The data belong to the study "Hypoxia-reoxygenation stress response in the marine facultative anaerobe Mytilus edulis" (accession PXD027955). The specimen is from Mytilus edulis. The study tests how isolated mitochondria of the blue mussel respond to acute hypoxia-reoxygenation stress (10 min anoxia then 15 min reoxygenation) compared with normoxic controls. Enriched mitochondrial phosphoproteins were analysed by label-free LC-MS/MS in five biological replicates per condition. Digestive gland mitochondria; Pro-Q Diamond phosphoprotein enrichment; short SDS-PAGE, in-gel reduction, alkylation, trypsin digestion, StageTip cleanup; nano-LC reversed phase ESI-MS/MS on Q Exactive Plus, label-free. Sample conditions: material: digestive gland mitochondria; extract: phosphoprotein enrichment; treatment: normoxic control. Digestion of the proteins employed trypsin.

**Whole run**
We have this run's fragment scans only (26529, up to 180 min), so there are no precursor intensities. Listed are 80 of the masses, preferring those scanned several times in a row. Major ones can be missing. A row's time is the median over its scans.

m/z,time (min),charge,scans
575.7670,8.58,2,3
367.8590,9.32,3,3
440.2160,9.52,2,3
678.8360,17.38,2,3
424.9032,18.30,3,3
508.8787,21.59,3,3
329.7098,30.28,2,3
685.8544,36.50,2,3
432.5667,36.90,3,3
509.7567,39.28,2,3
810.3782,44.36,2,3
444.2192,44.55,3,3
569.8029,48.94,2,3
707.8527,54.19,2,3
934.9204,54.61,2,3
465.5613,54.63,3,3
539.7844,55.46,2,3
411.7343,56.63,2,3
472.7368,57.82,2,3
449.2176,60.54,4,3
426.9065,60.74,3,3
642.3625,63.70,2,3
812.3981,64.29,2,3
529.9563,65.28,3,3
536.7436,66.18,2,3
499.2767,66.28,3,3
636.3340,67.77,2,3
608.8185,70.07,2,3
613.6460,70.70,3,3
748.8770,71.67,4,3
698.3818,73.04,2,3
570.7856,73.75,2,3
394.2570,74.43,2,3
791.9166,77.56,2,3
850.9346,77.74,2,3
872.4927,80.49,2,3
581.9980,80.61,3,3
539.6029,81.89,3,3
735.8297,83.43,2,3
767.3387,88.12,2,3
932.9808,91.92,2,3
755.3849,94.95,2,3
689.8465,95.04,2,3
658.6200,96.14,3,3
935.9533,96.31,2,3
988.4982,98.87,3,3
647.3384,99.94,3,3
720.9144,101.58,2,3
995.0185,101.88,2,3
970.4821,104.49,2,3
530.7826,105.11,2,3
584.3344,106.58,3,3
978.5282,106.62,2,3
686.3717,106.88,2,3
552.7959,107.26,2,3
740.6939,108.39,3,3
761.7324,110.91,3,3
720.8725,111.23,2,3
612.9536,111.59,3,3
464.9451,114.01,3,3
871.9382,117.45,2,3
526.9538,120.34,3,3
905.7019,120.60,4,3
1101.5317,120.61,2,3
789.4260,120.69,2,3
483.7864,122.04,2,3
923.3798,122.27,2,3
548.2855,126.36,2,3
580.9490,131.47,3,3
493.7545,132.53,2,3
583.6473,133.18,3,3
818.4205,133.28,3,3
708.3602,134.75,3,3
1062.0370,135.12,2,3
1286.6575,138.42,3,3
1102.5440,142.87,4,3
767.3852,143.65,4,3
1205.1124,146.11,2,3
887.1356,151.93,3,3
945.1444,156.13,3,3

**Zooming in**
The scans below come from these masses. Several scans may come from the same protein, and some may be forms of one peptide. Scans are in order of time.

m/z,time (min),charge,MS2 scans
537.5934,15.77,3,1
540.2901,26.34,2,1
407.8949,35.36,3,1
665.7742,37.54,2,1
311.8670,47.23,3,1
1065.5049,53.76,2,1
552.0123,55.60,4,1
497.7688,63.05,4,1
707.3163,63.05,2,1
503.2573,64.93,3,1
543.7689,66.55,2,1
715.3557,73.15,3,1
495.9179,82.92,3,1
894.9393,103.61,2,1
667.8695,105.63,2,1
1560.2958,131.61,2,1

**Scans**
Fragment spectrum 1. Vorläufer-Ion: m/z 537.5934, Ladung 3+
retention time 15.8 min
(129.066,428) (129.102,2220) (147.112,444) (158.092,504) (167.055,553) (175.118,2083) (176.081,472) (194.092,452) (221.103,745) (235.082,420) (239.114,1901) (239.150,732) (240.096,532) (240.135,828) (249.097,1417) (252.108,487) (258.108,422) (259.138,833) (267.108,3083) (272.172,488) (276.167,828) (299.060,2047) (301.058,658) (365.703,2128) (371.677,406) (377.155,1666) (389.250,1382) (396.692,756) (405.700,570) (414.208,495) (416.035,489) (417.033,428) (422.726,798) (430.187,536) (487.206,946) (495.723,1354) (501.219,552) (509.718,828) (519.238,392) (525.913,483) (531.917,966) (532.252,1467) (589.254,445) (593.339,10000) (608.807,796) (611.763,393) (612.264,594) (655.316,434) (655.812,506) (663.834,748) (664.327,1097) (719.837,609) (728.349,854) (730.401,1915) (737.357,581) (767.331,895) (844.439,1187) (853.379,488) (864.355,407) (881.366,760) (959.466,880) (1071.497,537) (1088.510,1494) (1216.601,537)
Candidate: HEQKEDNHGFITR
Confidence: near certain
Peak assignments:
158.092,y1-NH3
175.118,y1
239.114,a2
240.096,int EQ-H2O
249.097,b2-H2O
252.108,int NH
258.108,int EQ
259.138,y2-NH3
267.108,b2
276.167,y2
365.703,y6^2
377.155,b3-H2O
389.250,y3
414.208,y7-NH3^2
422.726,y7^2
509.718,b8^2
531.917,parent-NH3^3
532.252,parent-NH3^3 iso1
593.339,y5
608.807,y10^2
611.763,b10^2
663.834,y11-H2O^2
664.327,y11-NH3^2
728.349,y12-H2O^2
730.401,y6
737.357,y12^2
767.331,b6
844.439,y7
853.379,a7
864.355,b7-NH3
881.366,b7
959.466,y8
1088.510,y9
1216.601,y10

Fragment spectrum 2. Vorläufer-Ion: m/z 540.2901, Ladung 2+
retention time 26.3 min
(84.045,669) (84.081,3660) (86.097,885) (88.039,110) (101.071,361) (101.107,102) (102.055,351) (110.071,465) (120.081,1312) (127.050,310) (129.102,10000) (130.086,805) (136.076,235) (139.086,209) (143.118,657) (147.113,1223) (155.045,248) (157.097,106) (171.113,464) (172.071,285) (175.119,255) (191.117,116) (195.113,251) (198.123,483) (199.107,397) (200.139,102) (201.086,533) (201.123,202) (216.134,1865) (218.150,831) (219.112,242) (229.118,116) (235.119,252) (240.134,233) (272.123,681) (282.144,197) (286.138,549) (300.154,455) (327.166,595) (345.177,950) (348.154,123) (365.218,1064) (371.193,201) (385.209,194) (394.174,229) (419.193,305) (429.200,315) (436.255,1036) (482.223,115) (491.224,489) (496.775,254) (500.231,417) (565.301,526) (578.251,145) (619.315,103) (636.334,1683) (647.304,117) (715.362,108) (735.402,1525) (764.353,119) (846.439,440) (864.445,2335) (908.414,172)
Candidate: SKEVAEAFAK
Confidence: near certain
Peak assignments:
84.045,immonium E-H2O
84.081,immonium K-NH3
101.107,immonium K
102.055,immonium E
120.081,immonium F
129.102,y1-H2O
130.086,y1-NH3
143.118,int VA-CO
147.113,y1
171.113,int VA
191.117,int AF-CO
198.123,b2-H2O
199.107,b2-NH3
200.139,y2-H2O
201.086,int AE
201.123,y2-NH3
216.134,b2
218.150,y2
219.112,int AF
229.118,int EV
272.123,int AEA
282.144,int EVA-H2O
300.154,int EVA
327.166,b3-H2O
345.177,b3
348.154,int EAF
365.218,y3
371.193,int VAEA
419.193,int AEAF
429.200,int EVAE
436.255,y4
496.775,y9^2
565.301,y5
636.334,y6
715.362,b7
735.402,y7
846.439,y8-H2O
864.445,y8

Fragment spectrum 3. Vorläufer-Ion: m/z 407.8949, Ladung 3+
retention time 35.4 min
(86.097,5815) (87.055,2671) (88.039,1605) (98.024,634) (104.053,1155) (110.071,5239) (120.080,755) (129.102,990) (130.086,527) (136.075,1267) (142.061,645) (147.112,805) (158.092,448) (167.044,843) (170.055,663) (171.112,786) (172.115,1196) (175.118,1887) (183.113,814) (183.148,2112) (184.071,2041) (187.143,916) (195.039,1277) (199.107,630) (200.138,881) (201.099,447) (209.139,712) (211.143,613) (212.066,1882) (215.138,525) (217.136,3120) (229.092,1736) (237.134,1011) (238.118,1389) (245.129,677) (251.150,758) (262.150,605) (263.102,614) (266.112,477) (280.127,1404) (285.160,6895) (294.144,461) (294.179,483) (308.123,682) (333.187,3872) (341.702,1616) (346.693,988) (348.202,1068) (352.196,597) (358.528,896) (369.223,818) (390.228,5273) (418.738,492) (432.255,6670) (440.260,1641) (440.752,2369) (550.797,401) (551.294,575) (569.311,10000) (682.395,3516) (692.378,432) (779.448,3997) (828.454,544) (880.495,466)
Candidate: NNITPLHVASR
Confidence: near certain
Peak assignments:
86.097,immonium L/I
87.055,a1
110.071,immonium H
158.092,y1-NH3
171.112,int VA
175.118,y1
183.148,int PL-CO
187.143,int IT-CO
199.107,int TP
201.099,a2
209.139,int HV-CO
211.143,int PL
212.066,b2-NH3
215.138,int IT
229.092,b2
237.134,int HV
251.150,int LH
262.150,y2
285.160,y5^2
333.187,y3
341.702,y6^2
348.202,int PLH
390.228,y7^2
432.255,y4
440.752,y8^2
569.311,y5
682.395,y6
779.448,y7
880.495,y8

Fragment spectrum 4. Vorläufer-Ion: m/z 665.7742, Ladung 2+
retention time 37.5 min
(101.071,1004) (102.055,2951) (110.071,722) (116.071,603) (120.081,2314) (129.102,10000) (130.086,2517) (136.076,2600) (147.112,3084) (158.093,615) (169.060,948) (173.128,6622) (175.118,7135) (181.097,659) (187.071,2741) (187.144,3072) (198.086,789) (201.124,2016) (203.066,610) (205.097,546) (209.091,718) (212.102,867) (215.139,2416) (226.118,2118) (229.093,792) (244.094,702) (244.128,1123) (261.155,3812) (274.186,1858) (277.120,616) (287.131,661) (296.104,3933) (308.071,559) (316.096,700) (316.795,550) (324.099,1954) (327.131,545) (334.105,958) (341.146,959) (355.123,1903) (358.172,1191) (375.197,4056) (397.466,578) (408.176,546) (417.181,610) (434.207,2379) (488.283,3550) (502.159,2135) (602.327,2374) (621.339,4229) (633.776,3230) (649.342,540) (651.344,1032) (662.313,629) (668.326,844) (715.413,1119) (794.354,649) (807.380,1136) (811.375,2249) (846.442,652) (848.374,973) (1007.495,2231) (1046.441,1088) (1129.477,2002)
Candidate: EGGEM[+15.9949]C[+57.0215]YLNNK
Confidence: near certain
Peak assignments:
102.055,a1
129.102,y1-H2O
130.086,y1-NH3
136.076,immonium Y
147.112,y1
169.060,b2-H2O
187.071,b2
244.094,b3
244.128,y2-NH3
261.155,y2
316.096,int GEM[+15.9949]-H2O
334.105,int GEM[+15.9949]
355.123,b4-H2O
358.172,y3-NH3
375.197,y3
488.283,y4
502.159,b5-H2O
633.776,parent-CH4SO^2
651.344,y5
794.354,y6-NH3
811.375,y6

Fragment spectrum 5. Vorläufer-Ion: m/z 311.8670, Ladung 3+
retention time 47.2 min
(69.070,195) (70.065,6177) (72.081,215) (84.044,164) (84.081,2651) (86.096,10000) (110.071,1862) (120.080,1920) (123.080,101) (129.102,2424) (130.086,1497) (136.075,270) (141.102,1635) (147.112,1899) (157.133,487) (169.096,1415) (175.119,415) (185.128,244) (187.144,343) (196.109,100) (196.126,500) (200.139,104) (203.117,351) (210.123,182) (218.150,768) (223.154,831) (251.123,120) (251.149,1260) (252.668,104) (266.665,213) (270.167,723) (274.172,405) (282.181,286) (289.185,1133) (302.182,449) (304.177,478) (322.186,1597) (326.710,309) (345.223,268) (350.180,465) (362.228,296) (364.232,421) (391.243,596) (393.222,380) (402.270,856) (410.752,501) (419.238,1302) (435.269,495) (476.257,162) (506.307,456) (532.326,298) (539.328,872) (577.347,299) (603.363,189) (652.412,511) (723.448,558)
Candidate: LPALHIAAK
Confidence: near certain
Peak assignments:
70.065,immonium P
84.081,immonium K-NH3
86.096,immonium L/I
110.071,immonium H
129.102,y1-H2O
130.086,y1-NH3
141.102,int PA-CO
147.112,y1
157.133,int AL-CO
169.096,int PA
185.128,int AL
200.139,y2-H2O
218.150,y2
223.154,int LH-CO
251.149,int LH
266.665,b5^2
270.167,y5^2
274.172,y8^3
282.181,b3
289.185,y3
322.186,int ALH
326.710,y6^2
362.228,y7^2
364.232,int LHI
393.222,int HIAA
402.270,y4
410.752,y8^2
419.238,int PALH
435.269,int ALHI
532.326,b5
539.328,y5
603.363,int PALHIA
652.412,y6
723.448,y7

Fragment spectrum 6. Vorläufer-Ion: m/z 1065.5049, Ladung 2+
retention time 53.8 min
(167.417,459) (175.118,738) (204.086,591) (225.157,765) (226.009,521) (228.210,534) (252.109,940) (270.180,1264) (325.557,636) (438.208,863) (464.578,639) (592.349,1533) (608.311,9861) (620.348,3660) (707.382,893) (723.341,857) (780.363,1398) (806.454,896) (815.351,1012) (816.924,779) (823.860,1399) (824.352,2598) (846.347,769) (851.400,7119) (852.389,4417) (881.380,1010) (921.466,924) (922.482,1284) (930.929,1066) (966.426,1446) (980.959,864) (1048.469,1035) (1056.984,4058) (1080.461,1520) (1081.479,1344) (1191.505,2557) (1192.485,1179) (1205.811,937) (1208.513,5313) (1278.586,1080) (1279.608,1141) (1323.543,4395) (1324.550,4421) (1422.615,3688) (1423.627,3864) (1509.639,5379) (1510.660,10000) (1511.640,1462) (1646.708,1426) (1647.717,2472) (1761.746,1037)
Candidate: not identified

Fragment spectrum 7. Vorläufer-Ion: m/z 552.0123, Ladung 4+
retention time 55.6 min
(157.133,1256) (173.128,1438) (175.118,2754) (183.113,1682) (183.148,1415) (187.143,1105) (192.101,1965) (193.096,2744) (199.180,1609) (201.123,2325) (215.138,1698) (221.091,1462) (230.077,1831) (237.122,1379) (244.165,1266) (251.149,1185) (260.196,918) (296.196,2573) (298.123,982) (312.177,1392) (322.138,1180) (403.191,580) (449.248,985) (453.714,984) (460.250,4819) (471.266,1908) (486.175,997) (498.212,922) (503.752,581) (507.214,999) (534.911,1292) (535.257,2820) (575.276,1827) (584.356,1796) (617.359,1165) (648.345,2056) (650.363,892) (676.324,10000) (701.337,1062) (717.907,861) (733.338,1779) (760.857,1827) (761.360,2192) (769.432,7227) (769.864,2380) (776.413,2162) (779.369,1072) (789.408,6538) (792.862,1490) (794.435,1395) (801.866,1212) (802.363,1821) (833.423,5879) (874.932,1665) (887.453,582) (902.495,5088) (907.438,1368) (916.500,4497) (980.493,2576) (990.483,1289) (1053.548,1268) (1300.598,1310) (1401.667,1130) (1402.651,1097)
Candidate: AGYTPLHTSC[+57.0215]HFGQINM[+15.9949]VR
Confidence: very likely
Peak assignments:
175.118,y1
471.266,y4-CH4SO
534.911,y13^3
535.257,y4
648.345,y5
701.337,y12-CH4SO^2
733.338,y12^2
769.432,y7-CH4SO
769.864,y13-CH4SO^2
776.413,y6
792.862,y13-H2O^2
801.866,y13^2
802.363,y13^2 iso1
833.423,y7
916.500,y8-CH4SO
980.493,y8
1053.548,y9-CH4SO
1401.667,y12-CH4SO

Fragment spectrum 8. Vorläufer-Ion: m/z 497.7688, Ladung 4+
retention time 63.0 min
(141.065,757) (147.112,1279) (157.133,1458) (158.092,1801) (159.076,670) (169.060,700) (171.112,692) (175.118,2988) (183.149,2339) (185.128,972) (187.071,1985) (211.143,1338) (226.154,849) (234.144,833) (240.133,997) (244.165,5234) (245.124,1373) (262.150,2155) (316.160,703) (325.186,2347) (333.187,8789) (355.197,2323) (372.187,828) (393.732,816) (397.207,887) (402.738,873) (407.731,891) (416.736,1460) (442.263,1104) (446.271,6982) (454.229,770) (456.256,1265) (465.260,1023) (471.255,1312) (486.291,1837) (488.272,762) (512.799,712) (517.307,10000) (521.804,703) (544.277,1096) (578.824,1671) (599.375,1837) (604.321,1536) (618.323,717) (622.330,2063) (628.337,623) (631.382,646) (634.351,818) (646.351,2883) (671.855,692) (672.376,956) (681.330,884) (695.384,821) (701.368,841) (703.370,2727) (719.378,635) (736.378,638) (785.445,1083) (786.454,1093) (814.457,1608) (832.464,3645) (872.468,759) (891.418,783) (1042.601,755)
Candidate: EKLNHPLPLNEGEALASR
Confidence: near certain
Peak assignments:
141.065,int AS-H2O
157.133,int AL-CO
158.092,y1-NH3
159.076,int AS
169.060,int EG-H2O
175.118,y1
183.149,int PL-CO
185.128,int AL
187.071,int EG
211.143,int PL
240.133,b2-H2O
245.124,y2-NH3
262.150,y2
316.160,y3-NH3
325.186,int PLN
333.187,y3
407.731,b7-H2O^2
416.736,b7^2
446.271,y4
454.229,int PLNE
456.256,b8-H2O^2
465.260,b8^2
512.799,b9-H2O^2
517.307,y5
521.804,b9^2
578.824,b10^2
604.321,b5-H2O
622.330,b5
628.337,y6-H2O
646.351,y6
671.855,b12^2
701.368,b6-H2O
703.370,y7
719.378,b6
736.378,b13^2
814.457,b7-H2O
832.464,b7
1042.601,b9

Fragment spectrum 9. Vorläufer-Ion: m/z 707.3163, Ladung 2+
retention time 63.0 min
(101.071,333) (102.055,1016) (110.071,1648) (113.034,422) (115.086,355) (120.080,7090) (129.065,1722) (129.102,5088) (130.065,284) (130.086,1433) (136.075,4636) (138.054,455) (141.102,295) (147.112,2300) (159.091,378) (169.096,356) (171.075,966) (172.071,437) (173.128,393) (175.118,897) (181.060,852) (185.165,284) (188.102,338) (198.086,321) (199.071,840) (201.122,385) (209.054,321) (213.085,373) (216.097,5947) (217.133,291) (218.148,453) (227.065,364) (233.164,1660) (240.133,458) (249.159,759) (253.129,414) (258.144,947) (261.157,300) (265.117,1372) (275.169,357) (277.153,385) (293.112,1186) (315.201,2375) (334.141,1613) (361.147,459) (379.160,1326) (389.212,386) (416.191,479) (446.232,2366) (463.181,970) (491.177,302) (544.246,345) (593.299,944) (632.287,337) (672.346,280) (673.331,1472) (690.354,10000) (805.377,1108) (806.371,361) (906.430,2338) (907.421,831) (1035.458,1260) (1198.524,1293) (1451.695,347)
Candidate: TNYETDPFGNQK
Confidence: near certain
Peak assignments:
101.071,immonium Q
102.055,immonium E
120.080,immonium F
129.102,y1-H2O
130.086,y1-NH3
136.075,immonium Y
147.112,y1
172.071,int GN
188.102,a2
198.086,b2-H2O
199.071,b2-NH3
213.085,int DP
216.097,b2
258.144,y2-NH3
265.117,int YE-CO
275.169,y2
293.112,int YE
361.147,b3-H2O
379.160,b3
389.212,y3
416.191,int PFGN
446.232,y4
491.177,b4-NH3
544.246,int PFGNQ
593.299,y5
673.331,y6-NH3
690.354,y6
805.377,y7
906.430,y8
1035.458,y9
1198.524,y10

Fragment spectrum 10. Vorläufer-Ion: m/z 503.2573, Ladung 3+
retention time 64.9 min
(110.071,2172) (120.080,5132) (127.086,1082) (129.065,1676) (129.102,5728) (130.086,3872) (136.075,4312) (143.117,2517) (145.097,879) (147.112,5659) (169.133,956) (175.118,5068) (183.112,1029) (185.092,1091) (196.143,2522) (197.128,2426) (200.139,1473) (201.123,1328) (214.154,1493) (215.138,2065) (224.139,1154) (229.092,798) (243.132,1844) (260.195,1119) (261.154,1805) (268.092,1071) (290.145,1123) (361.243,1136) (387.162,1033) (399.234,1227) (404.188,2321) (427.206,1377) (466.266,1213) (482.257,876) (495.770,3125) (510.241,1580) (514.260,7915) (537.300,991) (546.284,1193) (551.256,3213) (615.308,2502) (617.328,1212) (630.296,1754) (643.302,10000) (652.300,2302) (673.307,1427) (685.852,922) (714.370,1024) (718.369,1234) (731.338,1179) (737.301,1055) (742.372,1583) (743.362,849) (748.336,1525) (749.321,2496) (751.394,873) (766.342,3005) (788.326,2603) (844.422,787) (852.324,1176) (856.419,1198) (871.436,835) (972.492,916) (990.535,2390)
Candidate: EGTVQHLLC[+57.0215]PEPK
Confidence: long shot
Alternatives: M[+15.9949]EAGLPNRFDTLK (long shot)
More than one sequence is compatible with the scan.
Peak assignments (best match):
110.071,immonium H
129.102,y1-H2O
130.086,y1-NH3
147.112,y1
630.296,y5
652.300,b6
743.362,y6

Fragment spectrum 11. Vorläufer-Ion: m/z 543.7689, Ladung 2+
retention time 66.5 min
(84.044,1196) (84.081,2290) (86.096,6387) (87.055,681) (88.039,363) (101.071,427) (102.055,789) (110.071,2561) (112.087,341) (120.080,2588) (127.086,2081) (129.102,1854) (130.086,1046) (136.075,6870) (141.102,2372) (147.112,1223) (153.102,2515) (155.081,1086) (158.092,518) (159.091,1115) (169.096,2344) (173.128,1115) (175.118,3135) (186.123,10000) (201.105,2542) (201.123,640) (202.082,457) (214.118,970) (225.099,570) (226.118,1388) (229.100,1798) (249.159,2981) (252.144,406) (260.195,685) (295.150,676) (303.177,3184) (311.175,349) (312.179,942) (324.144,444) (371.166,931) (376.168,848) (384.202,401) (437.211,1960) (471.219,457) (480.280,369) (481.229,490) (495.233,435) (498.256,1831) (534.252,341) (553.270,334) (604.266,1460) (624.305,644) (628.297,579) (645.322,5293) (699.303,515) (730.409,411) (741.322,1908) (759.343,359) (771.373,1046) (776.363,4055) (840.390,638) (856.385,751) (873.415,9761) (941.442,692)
Candidate: NVPMFWHR
Confidence: near certain
Peak assignments:
87.055,a1
110.071,immonium H
112.087,immonium R-NH3
120.080,immonium F
158.092,y1-NH3
159.091,immonium W
175.118,y1
186.123,a2
201.105,int PM-CO
214.118,b2
229.100,int PM
295.150,y2-NH3
312.179,y2
324.144,int WH
376.168,int PMF
437.211,y6^2
481.229,y3-NH3
498.256,y3
628.297,y4-NH3
645.322,y4
699.303,int PMFWH
759.343,y5-NH3
776.363,y5
856.385,y6-NH3
873.415,y6

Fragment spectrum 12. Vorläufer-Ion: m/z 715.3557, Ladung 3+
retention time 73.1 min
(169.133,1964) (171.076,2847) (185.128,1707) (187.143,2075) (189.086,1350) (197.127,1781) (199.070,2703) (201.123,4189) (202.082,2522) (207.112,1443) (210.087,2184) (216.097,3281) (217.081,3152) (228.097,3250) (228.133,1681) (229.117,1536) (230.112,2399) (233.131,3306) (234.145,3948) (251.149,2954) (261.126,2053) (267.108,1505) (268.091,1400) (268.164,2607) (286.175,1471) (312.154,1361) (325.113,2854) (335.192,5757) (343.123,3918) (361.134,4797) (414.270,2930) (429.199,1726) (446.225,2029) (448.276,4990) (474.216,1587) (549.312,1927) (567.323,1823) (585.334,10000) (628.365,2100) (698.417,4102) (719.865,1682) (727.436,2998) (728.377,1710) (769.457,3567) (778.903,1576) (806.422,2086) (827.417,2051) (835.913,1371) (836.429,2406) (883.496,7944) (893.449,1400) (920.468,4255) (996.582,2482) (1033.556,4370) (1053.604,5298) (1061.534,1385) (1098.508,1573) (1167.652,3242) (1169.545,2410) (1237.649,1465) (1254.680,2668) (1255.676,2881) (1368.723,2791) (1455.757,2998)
Candidate: GSTDINTSNSNGLNALHLTSK
Confidence: near certain
Peak assignments:
171.076,int ST-H2O
185.128,int AL
189.086,int ST
199.070,int TD-H2O
201.123,int DI-CO
202.082,int SN
216.097,int NT
217.081,int TD
228.097,b3-H2O
228.133,int IN
229.117,int DI
234.145,y2
251.149,int LH
335.192,y3
343.123,b4-H2O
361.134,b4
446.225,a5
448.276,y4
474.216,b5
567.323,y5-H2O
585.334,y5
698.417,y6
719.865,y14-NH3^2
728.377,y14^2
769.457,y7
778.903,y15^2
827.417,y16-NH3^2
883.496,y8
996.582,y9
1053.604,y10
1167.652,y11
1237.649,y12-NH3
1254.680,y12
1255.676,y12 iso1
1368.723,y13
1455.757,y14

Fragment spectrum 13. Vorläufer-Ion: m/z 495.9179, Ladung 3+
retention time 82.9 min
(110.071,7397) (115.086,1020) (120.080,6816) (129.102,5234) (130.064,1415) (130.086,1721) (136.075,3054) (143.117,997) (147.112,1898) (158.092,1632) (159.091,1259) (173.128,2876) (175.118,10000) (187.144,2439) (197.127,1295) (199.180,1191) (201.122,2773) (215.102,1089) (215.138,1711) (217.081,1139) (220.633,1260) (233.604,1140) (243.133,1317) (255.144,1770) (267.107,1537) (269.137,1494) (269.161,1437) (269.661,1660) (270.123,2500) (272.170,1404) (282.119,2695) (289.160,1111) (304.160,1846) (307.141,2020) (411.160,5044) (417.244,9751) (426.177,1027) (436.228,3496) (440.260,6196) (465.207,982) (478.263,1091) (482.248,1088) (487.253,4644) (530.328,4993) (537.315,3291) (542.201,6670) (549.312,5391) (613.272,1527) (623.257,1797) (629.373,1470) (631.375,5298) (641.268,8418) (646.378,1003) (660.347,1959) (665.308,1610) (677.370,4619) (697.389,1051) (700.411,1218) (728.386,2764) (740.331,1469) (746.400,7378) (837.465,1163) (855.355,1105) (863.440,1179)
Candidate: SGHEMVVDTLLER
Confidence: near certain
Peak assignments:
110.071,immonium H
158.092,y1-NH3
175.118,y1
187.144,int TL-CO
197.127,int TL-H2O
215.102,int VD
215.138,int TL
217.081,int DT
243.133,int LE
267.107,int HE
282.119,b3
304.160,y2
411.160,b4
417.244,y3
530.328,y4
542.201,b5
613.272,a6
623.257,b6-H2O
631.375,y5
641.268,b6
728.386,y6-H2O
740.331,b7
746.400,y6
855.355,b8

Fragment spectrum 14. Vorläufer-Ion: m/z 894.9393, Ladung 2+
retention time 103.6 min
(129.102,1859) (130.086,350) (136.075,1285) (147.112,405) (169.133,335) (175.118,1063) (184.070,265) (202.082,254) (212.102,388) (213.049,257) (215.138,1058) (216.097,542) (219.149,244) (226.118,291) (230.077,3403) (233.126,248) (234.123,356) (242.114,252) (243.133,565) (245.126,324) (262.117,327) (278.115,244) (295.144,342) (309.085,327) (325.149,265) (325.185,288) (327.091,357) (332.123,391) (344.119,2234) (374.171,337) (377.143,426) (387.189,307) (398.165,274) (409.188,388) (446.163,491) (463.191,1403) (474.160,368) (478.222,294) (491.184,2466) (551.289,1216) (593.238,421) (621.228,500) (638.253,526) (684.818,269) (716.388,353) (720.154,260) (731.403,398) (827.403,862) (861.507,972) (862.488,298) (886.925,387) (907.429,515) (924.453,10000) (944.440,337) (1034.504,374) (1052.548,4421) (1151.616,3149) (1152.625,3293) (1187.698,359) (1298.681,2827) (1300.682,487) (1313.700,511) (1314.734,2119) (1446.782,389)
Candidate: NDNFFVKPFE[+14.0157]SQFR
Confidence: likely
Alternatives: NDNFFVKPFESQFR[+14.0157] (long shot)
Same sequence; the site is what is uncertain.
Peak assignments (best match):
175.118,y1
202.082,a2
213.049,b2-NH3
216.097,int SQ
230.077,b2
234.123,int NF-CO
245.126,int PF
262.117,int NF
295.144,int FF
327.091,b3-NH3
344.119,b3
377.143,int DNF
409.188,int NFF
463.191,a4
474.160,b4-NH3
491.184,b4
621.228,b5-NH3
638.253,b5
827.403,y6
907.429,y7-NH3
924.453,y7
1052.548,y8
1151.616,y9
1152.625,y9 iso1
1298.681,y10

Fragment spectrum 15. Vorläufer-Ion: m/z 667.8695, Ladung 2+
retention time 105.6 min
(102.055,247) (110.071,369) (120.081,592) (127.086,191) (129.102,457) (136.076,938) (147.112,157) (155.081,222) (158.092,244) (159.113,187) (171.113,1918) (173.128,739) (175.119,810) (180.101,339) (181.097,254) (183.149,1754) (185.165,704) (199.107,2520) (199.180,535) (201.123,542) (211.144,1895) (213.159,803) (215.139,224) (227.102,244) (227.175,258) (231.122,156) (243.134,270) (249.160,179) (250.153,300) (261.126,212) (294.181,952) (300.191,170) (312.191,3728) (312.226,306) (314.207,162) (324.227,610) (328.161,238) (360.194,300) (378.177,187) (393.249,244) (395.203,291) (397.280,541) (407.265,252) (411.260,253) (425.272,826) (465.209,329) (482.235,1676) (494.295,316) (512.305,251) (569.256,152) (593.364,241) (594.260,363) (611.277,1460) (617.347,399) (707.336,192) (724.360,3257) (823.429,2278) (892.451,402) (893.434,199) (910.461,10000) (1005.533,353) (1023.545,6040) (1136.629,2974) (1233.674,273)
Candidate: TPLLSVLESGYR
Confidence: near certain
Peak assignments:
102.055,immonium E
136.076,immonium Y
158.092,y1-NH3
171.113,a2
173.128,int LS-CO
175.119,y1
181.097,b2-H2O
183.149,int PL-CO
185.165,int VL-CO
199.107,b2
199.180,int LL-CO
201.123,int LS
211.144,int PL
213.159,int VL
215.139,int LE-CO
227.175,int LL
243.134,int LE
294.181,b3-H2O
300.191,int LSV
312.191,b3
314.207,int LLS
324.227,int PLL
378.177,y3-NH3
395.203,y3
397.280,a4
407.265,b4-H2O
411.260,int PLLS
425.272,b4
465.209,y4-NH3
482.235,y4
494.295,b5-H2O
512.305,b5
593.364,b6-H2O
611.277,y5
617.347,y11^2
707.336,y6-NH3
724.360,y6
823.429,y7
892.451,y8-H2O
893.434,y8-NH3
910.461,y8
1005.533,y9-H2O
1023.545,y9
1136.629,y10
1233.674,y11

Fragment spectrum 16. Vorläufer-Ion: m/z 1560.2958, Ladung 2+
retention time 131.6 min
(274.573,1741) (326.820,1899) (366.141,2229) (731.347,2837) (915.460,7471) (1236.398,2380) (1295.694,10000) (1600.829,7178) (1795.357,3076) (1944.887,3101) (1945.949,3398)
Candidate: YLLSNGASQGLATQDGFTPLAVALQQGNER
Confidence: toss-up
Peak assignments:
731.347,y6
915.460,y8
1295.694,y12
1600.829,y15

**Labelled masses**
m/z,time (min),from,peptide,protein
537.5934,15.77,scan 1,HEQKEDNHGFITR,CRYAB (A0A8S3VBZ7)
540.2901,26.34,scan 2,SKEVAEAFAK,CRYAB (A0A8S3VBZ7)
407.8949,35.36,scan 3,NNITPLHVASR,ANK (A0A8S3VL63)
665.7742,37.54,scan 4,EGGEM[+15.9949]C[+57.0215]YLNNK,SCP2 (A0A8S3UEM4)
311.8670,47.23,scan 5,LPALHIAAK,ANK (A0A8S3VL63)
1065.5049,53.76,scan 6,unknown,-
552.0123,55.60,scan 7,AGYTPLHTSC[+57.0215]HFGQINM[+15.9949]VR,ANK (A0A8S3VL63)
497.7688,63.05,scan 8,EKLNHPLPLNEGEALASR,ANK (A0A8S3VL63)
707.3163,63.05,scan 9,TNYETDPFGNQK,SHSP domain-containing protein (A0A8S3RLT0)
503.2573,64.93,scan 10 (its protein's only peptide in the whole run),EGTVQHLLC[+57.0215]PEPK (only a guess),"RBR-type E3 ubiquitin transferase (A0A8S3QV16), if the peptide is right (rests on one peptide)"
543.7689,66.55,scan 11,NVPMFWHR,CRYAB (A0A8S3VBZ7)
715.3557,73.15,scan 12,GSTDINTSNSNGLNALHLTSK,ANK (A0A8S3VL63)
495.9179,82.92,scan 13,SGHEMVVDTLLER,ANK (A0A8S3VL63)
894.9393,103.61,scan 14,NDNFFVKPFE[+14.0157]SQFR (uncertain),"CRYAB (A0A8S3VBZ7), if the peptide is right"
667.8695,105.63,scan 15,TPLLSVLESGYR,SLC25A12_13 (A0A8S3R2V2)
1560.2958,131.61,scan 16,YLLSNGASQGLATQDGFTPLAVALQQGNER (uncertain),"ANK (A0A8S3VL63), if the peptide is right"

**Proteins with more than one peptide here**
- Scans 1, 2 and 11: 3 peptides of CRYAB (MEDL_63267, A0A8S3VBZ7). These scans cover residues 26-33, 77-86 and 128-140 of its 208 residues. Scan 14 may belong here too.
- Scans 3, 5, 7, 8, 12 and 13: 6 peptides of ANK (MEDL_67026, A0A8S3VL63). These scans cover residues 46-66, 186-194, 261-271, 305-317, 723-741 and 1244-1261 of its 1274 residues. Scan 16 may belong here too.